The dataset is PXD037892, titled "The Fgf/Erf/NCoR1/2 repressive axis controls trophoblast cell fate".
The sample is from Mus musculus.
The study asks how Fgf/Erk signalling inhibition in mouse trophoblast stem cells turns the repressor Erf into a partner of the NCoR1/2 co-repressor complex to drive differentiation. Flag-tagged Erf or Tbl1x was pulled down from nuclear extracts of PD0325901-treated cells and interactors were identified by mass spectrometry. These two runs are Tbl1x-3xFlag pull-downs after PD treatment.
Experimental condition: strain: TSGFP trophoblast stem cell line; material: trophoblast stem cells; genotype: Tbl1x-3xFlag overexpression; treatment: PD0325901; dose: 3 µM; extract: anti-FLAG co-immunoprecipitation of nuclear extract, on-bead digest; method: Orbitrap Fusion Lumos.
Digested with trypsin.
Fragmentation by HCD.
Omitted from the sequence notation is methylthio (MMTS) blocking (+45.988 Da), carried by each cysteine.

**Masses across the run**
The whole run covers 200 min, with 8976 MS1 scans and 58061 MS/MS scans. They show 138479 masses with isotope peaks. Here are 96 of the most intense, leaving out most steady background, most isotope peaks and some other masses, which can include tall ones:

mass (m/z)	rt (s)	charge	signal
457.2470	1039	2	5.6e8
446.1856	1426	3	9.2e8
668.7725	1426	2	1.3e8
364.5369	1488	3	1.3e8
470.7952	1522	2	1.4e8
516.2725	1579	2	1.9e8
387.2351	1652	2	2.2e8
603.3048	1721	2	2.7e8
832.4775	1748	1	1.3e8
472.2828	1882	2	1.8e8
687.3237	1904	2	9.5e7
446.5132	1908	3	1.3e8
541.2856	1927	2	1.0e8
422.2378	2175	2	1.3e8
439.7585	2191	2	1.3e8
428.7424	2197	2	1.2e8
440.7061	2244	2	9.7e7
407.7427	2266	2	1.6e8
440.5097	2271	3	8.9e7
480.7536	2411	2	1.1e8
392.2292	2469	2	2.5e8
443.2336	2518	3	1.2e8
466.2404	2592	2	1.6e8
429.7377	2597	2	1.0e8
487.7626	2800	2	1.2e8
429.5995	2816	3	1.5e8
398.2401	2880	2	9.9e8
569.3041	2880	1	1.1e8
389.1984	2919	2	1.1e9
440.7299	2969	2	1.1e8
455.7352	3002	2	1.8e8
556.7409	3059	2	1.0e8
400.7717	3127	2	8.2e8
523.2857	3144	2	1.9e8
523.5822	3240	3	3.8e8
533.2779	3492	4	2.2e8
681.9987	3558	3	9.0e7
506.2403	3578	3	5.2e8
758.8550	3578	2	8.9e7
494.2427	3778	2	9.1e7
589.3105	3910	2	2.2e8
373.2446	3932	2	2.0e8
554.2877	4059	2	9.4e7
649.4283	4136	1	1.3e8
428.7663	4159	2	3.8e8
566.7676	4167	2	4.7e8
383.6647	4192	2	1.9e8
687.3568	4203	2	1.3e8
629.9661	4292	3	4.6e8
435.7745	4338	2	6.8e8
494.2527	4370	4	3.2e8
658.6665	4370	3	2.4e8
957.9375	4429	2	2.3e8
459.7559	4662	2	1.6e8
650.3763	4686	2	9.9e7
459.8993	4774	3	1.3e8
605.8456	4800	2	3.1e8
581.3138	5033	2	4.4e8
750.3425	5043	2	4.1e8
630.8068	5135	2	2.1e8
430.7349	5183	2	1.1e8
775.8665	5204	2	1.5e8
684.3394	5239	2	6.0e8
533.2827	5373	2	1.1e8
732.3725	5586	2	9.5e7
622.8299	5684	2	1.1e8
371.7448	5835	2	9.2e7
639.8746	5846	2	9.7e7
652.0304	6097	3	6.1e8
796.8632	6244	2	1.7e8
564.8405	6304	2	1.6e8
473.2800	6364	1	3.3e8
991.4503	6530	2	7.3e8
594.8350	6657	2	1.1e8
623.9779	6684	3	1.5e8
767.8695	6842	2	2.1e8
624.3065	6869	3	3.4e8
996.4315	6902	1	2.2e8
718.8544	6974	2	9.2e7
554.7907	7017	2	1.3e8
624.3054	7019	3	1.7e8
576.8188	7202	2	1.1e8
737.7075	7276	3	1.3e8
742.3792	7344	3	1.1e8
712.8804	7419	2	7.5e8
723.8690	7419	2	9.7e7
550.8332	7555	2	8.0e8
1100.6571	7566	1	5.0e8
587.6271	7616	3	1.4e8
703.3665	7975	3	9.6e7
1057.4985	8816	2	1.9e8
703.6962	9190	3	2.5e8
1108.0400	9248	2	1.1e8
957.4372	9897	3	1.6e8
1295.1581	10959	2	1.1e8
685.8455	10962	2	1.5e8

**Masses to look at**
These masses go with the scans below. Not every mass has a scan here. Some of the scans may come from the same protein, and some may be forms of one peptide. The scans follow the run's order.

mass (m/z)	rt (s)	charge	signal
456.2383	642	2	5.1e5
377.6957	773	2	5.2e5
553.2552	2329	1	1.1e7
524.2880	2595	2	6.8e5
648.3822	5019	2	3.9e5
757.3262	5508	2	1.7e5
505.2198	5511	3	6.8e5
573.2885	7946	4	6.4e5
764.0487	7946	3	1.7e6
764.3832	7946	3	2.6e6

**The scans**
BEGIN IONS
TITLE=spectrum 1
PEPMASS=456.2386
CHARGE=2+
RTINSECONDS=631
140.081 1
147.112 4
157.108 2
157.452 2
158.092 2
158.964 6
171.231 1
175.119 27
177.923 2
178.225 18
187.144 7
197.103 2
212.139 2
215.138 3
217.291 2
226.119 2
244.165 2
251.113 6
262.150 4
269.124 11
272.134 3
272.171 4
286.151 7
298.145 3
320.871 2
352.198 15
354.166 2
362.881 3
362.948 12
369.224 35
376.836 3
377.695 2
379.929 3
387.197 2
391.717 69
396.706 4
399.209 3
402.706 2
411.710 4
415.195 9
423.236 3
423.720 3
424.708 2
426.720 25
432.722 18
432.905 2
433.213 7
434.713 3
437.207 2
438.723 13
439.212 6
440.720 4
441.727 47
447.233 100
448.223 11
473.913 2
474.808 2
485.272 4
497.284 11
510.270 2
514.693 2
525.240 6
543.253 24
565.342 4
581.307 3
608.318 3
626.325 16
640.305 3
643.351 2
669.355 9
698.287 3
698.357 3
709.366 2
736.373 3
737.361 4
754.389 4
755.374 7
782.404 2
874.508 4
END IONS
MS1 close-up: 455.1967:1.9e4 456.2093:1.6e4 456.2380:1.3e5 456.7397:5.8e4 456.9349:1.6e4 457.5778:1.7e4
Labelled peaks: y1 +R (175.119), y2 +P (272.171), y3 +P (369.224), y4 +Q (497.284), y5 +E (626.325), y6++ +R (391.717), b2 +ER (286.151), b3 +E (415.195), b4 +Q (543.253), b5 +P (640.305), b6 +P (737.361), y1-H2O (157.108), y1-NH3 (158.092), y3-NH3 (352.198), y5-H2O (608.318), b2-NH3 (269.124), b4-H2O (525.240), a3 (387.197), a6 (709.366), precursor-H2O++ (447.233), internal QP (226.119)
First choice: EREQPPR
Confidence: probable
Other possibilities: n/a

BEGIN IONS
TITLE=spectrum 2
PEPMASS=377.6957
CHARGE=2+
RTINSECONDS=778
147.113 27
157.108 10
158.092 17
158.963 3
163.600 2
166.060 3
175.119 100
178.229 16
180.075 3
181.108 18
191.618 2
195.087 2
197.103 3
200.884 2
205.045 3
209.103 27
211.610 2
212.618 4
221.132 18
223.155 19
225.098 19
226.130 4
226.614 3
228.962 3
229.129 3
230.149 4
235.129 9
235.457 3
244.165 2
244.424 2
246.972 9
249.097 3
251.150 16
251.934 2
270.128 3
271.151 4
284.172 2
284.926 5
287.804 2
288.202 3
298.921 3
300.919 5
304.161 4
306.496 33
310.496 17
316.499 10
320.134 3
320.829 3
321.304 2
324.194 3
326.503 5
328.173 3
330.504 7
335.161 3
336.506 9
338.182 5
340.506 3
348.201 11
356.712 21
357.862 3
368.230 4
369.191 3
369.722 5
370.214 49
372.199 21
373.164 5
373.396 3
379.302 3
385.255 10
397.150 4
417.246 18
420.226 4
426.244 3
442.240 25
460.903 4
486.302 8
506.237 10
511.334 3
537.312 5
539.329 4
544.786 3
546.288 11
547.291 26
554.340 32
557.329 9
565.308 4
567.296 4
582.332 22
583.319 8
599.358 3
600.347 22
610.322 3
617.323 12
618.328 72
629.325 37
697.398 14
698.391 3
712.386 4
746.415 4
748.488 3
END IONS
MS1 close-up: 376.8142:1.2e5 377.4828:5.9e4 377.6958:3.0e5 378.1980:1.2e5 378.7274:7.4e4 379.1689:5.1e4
Labelled peaks: no assignments
First choice: unknown

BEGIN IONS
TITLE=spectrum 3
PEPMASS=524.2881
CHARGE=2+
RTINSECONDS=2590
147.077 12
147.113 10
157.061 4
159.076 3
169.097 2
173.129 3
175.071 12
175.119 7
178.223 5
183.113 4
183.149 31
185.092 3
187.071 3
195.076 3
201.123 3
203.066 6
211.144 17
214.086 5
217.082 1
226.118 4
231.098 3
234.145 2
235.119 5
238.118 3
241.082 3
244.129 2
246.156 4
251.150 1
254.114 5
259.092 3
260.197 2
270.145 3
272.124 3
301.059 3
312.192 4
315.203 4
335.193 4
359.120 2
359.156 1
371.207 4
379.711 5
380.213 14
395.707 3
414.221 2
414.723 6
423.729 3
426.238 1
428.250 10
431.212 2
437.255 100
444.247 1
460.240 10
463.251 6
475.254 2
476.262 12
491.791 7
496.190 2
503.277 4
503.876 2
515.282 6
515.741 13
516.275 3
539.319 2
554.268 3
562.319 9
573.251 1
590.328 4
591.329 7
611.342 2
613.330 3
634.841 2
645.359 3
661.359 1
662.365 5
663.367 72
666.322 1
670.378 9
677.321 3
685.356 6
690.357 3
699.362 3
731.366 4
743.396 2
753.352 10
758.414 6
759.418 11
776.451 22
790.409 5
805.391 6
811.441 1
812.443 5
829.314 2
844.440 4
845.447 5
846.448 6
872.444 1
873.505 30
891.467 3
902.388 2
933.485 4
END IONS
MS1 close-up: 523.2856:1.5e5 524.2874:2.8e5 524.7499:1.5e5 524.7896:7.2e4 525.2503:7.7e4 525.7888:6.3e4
Labelled peaks: y1 +K (147.113), y2 +S (234.145), y3 +T (335.193), y4 +Q (463.251), y5 +V (562.319), y6 +T (663.367), y7 +I (776.451), y8 +P (873.505), y8++ (437.255), b2 +SS (175.071), b3 +P (272.124), y6-H2O (645.359), y7-NH3 (759.418), y7-NH3++ (380.213), y8-H2O++ (428.250), b2-H2O (157.061), b3-H2O (254.114), a2 (147.077), a3 (244.129), precursor-H2O++ (515.282), internal TV-CO (173.129), internal TV-H2O (183.113), internal PI-CO (183.149), internal SP (185.092), internal TV (201.123), internal PI (211.144), internal PIT (312.192), internal PITVQ (539.319)
First choice: SSPITVQTSK
Confidence: confident
Other possibilities: n/a
From: Integrator complex subunit 12 (Ints12, Q9D168)

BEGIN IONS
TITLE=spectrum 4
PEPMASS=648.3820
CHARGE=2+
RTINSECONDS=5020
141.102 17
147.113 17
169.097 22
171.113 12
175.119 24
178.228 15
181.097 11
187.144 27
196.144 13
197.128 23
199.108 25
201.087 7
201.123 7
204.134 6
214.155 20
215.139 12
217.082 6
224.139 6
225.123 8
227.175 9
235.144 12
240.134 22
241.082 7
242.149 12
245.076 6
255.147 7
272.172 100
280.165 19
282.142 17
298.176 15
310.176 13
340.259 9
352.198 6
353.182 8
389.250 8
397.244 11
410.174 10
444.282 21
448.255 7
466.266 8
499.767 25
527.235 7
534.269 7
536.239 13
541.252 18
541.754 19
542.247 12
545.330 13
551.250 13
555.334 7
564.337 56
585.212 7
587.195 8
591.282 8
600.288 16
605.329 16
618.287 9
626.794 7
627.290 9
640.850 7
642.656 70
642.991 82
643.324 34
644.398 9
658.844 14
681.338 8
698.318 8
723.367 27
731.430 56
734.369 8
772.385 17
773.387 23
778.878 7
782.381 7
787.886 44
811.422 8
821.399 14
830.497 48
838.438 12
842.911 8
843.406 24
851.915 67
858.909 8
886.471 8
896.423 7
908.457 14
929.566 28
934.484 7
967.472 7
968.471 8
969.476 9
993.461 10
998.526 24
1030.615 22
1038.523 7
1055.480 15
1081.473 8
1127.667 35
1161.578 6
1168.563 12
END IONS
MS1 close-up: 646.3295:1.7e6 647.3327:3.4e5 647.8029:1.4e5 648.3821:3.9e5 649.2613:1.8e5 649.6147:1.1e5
Labelled peaks: y1 +K (147.113), y4 +PTV (444.282), y5 +T (545.330), y6 +V (644.398), y7 +S (731.430), y8 +V (830.497), y9 +V (929.566), y10 +T (1030.615), y11 +P (1127.667), y11++ (564.337), b2 +PA (169.097), b5 +PTV (466.266), y11-H2O++ (555.334), b5-H2O (448.255), a2 (141.102), internal PTV-H2O (280.165), internal PTV (298.176), internal PTVV (397.244)
First choice: PAPTVVSVTPTVK
Confidence: confident
Other possibilities: n/a
From: Integrator complex subunit 12 (Ints12, Q9D168)

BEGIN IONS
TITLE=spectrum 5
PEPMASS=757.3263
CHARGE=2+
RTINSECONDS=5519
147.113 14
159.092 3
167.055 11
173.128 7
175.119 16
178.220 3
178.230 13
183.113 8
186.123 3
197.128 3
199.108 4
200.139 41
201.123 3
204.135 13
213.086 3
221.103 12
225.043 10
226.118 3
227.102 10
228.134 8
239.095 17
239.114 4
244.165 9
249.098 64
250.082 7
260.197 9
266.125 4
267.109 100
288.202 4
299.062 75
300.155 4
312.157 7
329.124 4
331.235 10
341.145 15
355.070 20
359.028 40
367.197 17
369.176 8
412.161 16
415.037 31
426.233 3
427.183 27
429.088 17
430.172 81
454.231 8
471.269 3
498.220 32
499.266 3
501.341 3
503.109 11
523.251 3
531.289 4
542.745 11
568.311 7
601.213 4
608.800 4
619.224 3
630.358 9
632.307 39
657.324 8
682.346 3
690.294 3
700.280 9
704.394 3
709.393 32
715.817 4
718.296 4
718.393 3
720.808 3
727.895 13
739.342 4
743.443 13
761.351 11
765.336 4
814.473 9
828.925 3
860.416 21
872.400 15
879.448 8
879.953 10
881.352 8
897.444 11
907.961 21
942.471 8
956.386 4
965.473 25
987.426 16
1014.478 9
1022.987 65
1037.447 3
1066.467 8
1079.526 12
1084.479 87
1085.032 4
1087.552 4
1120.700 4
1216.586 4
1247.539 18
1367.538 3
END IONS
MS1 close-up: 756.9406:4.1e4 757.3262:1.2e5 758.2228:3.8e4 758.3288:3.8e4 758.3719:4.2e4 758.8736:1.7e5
Labelled peaks: y1 +K (147.113), y2 +G (204.135), y3 +Y (367.197), y8 (872.400), y9 +N[+0.9840] (987.426), y10 +P (1084.479), y10++ (542.745), y11 +Y (1247.539), b2 +EH (267.109), b3 +Y (430.172), b12 (1367.538), y2-H2O (186.123), y10-H2O (1066.467), b2-H2O (249.098), b3-H2O (412.161), a2 (239.114), internal PN[+0.9840]GV (369.176), internal PN[+0.9840]GVCT (619.224)
First choice: EHYPN[+0.9840]GVCTVYGK
Confidence: confident
Other possibilities: n/a
From: F-actin-capping protein subunit alpha-2 (Capza2, P47754)

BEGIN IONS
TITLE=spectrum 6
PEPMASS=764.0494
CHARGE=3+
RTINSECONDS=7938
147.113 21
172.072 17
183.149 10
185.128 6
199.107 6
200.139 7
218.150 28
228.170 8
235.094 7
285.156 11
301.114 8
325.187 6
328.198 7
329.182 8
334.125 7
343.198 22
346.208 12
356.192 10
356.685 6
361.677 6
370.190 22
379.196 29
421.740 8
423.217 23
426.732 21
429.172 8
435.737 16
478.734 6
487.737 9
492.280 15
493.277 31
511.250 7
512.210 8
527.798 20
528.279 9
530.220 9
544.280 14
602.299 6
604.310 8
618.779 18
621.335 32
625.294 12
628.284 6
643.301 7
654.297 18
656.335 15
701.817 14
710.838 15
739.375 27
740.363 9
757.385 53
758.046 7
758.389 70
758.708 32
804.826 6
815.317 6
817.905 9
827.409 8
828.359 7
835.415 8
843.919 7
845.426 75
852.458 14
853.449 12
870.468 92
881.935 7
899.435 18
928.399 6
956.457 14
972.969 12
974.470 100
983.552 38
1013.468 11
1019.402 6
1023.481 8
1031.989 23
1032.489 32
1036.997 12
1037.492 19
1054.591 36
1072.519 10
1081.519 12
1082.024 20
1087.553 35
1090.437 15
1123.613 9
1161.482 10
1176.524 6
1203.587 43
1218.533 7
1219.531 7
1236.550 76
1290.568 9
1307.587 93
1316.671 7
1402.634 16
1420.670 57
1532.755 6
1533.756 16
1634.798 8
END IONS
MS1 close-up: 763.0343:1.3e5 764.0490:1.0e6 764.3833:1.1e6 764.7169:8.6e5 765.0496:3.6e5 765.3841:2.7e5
Labelled peaks: y1 +K (147.113), y2 +A (218.150), y3 +Q (346.208), y4 +F (493.277), y5 +Q (621.335), y6 +H (758.389), y7 +S (845.426), y7++ (423.217), y8 +E (974.470), y8++ (487.737), y9 +I (1087.553), y9++ (544.280), y10 +C (1236.550), y10++ (618.779), y11 +A (1307.587), y11++ (654.297), y12 +I (1420.670), y12++ (710.838), y13 +I (1533.756), y14 +T (1634.798), y14++ (817.905), y15++ +Q (881.935), y18++ +DGQ (1031.989), y19++ +V (1081.519), b2 +KV (228.170), b3 +D (343.198), b5 +GQ (528.279), b6 +Q (656.335), b7 +T (757.385), b7++ (379.196), b8 +I (870.468), b8++ (435.737), b9 +I (983.552), b9++ (492.280), b10 +A (1054.591), b10++ (527.798), b11 +C (1203.587), b11++ (602.299), b12 +I (1316.671), b14 +ES (1532.755), b16++ +HQ (899.435), b17++ +F (972.969), b18++ +Q (1036.997), b19++ +A (1072.519), y2-H2O (200.139), y3-H2O (328.198), y3-NH3 (329.182), y5-NH3 (604.310), y7-H2O (827.409), y8-H2O (956.457), y8-H2O++ (478.734), y10-H2O (1218.533), y10-NH3 (1219.531), y11-NH3 (1290.568), y18-NH3++ (1023.481), b3-H2O (325.187), b5-NH3 (511.250), b7-H2O (739.375), b7-NH3 (740.363), b7-H2O++ (370.190), b8-H2O (852.458), b8-NH3 (853.449), b8-H2O++ (426.732), precursor-H2O+++ (758.046), internal IA (185.128), internal DGQ (301.114), internal IAC (334.125), internal DGQQ (429.172), y18++ isotope (1032.489), b18++ isotope (1037.492), y19++ isotope (1082.024)
First choice: KVDGQQTIIACIESHQFQAK
Confidence: confident
Other possibilities: n/a
From: F-actin-capping protein subunit alpha-2 (Capza2, P47754)

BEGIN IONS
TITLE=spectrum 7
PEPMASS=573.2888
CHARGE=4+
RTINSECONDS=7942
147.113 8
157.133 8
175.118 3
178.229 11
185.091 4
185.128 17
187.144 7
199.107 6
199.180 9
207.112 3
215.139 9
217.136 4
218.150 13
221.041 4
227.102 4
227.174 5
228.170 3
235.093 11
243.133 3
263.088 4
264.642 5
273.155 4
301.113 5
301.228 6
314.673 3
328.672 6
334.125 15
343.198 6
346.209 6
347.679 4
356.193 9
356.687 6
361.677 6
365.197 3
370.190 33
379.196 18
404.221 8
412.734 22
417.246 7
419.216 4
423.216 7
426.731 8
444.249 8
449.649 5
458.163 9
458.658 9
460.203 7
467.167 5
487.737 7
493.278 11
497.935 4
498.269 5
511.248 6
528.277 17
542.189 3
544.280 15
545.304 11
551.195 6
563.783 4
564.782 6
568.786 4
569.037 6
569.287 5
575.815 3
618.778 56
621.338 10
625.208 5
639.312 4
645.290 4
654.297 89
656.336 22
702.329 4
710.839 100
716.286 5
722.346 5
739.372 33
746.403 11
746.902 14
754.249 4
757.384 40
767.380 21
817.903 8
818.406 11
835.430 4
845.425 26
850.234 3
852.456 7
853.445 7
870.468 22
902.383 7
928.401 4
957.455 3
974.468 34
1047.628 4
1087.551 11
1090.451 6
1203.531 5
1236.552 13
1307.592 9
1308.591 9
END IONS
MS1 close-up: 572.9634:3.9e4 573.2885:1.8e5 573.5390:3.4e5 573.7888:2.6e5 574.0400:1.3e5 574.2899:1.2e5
Same neutral mass as scan 6, in a different charge state and at about the same time. The peaks in common include that scan's y9, y9++, y10, y10++, y11, y11++, y12++ and y14++.
Labelled peaks: y1 +K (147.113), y2 +A (218.150), y3 +Q (346.209), y4 +F (493.278), y5 +Q (621.338), y7 +SH (845.425), y7++ (423.216), y8 +E (974.468), y8++ (487.737), y9 +I (1087.551), y9++ (544.280), y10 +C (1236.552), y10++ (618.778), y11 +A (1307.592), y11++ (654.297), y12++ +I (710.839), y13++ +I (767.380), y14++ +T (817.903), b2 +KV (228.170), b3 +D (343.198), b5 +GQ (528.277), b5++ (264.642), b6 +Q (656.336), b6++ (328.672), b7 +T (757.384), b7++ (379.196), b8 +I (870.468), y11-H2O++ (645.290), y12-NH3++ (702.329), b5-NH3 (511.248), b6-NH3 (639.312), b7-H2O (739.372), b7-H2O++ (370.190), b8-H2O (852.456), b8-NH3 (853.445), b8-H2O++ (426.731), precursor-H2O++++ (568.786), precursor-NH3++++ (569.037), internal IA-CO (157.133), internal IA (185.128), internal TI-CO (187.144), internal II-CO (199.180), internal TI (215.139), internal AC (221.041), internal II (227.174), internal CI-CO (235.093), internal IE (243.133), internal CI (263.088), internal DGQ (301.113), internal IAC (334.125), precursor-NH3++++ isotope (569.287), y14++ isotope (818.406), y11 isotope (1308.591)
First choice: KVDGQQTIIACIESHQFQAK
Confidence: confident
Other possibilities: n/a
From: F-actin-capping protein subunit alpha-2 (Capza2, P47754)

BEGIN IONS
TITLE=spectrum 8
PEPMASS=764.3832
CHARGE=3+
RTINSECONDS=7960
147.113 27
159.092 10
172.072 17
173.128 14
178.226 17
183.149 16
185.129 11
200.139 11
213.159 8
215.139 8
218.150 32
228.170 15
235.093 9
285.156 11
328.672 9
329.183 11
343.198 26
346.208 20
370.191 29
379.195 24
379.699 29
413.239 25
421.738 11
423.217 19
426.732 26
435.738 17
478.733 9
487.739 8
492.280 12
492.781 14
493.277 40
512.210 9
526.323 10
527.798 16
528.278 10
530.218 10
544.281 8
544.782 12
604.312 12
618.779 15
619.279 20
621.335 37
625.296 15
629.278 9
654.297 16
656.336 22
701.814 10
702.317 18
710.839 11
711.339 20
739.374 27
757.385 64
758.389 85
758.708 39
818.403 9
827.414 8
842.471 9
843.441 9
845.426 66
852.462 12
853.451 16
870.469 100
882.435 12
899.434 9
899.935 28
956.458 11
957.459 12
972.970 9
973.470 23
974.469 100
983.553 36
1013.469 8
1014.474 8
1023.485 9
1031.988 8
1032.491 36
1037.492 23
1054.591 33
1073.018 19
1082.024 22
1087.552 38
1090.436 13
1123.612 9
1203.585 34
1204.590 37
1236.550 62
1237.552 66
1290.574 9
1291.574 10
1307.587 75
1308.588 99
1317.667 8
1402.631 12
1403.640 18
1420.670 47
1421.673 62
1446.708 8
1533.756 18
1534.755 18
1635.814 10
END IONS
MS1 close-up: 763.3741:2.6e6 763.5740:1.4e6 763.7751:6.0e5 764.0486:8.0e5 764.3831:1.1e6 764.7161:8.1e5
Labelled peaks: y1 +K (147.113), y2 +A (218.150), y3 +Q (346.208), y4 +F (493.277), y5 +Q (621.335), y6 +H (758.389), y6++ (379.699), y7 +S (845.426), y7++ (423.217), y8 +E (974.469), y8++ (487.739), y9 +I (1087.552), y9++ (544.281), y10 +C (1236.550), y10++ (618.779), y11 +A (1307.587), y11++ (654.297), y12 +I (1420.670), y12++ (710.839), y13 +I (1533.756), y18++ (1031.988), b2 +KV (228.170), b3 +D (343.198), b5 +GQ (528.278), b6 +Q (656.336), b6++ (328.672), b7 +T (757.385), b7++ (379.195), b8 +I (870.469), b8++ (435.738), b9 +I (983.553), b9++ (492.280), b10 +A (1054.591), b10++ (527.798), b11 +C (1203.585), b16++ (899.434), b17++ +F (972.970), y2-H2O (200.139), y3-NH3 (329.183), y5-NH3 (604.312), y7-H2O (827.414), y8-H2O (956.458), y8-H2O++ (478.733), y12-NH3 (1403.640), y19-NH3++ (1073.018), b7-H2O (739.374), b7-H2O++ (370.191), b8-H2O (852.462), b8-H2O++ (426.732), a8 (842.471), internal IA (185.129), internal TI (215.139), b9++ isotope (492.781), y9++ isotope (544.782), y10++ isotope (619.279), y12++ isotope (711.339), b16++ isotope (899.935), y8-H2O isotope (957.459), b17++ isotope (973.470), y18++ isotope (1032.491), b11 isotope (1204.590), y10 isotope (1237.552), y11 isotope (1308.588), y12 isotope (1421.673), y13 isotope (1534.755)
First choice: KVDGQQTIIACIESHQFQAK isolated at M+1
Confidence: confident
Other possibilities: n/a
From: F-actin-capping protein subunit alpha-2 (Capza2, P47754)

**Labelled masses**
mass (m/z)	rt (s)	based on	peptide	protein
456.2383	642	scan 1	EREQPPR	-
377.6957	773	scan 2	no label	-
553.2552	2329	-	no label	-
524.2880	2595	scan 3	SSPITVQTSK	Ints12
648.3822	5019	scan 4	PAPTVVSVTPTVK	Ints12
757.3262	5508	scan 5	EHYPN[+0.9840]GVCTVYGK	Capza2
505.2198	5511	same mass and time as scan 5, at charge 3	EHYPN[+0.9840]GVCTVYGK	Capza2
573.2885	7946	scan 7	KVDGQQTIIACIESHQFQAK	Capza2
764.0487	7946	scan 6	KVDGQQTIIACIESHQFQAK	Capza2
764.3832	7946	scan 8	KVDGQQTIIACIESHQFQAK isolated at M+1	Capza2

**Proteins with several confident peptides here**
- Scans 3 and 4: 2 peptides of Integrator complex subunit 12 (Ints12, Q9D168). These scans cover residues 126-135 and 229-241 of its 461 residues.
- Scans 5, 6, 7 and 8: 2 peptides of F-actin-capping protein subunit alpha-2 (Capza2, P47754). These scans cover residues 134-166 of its 286 residues.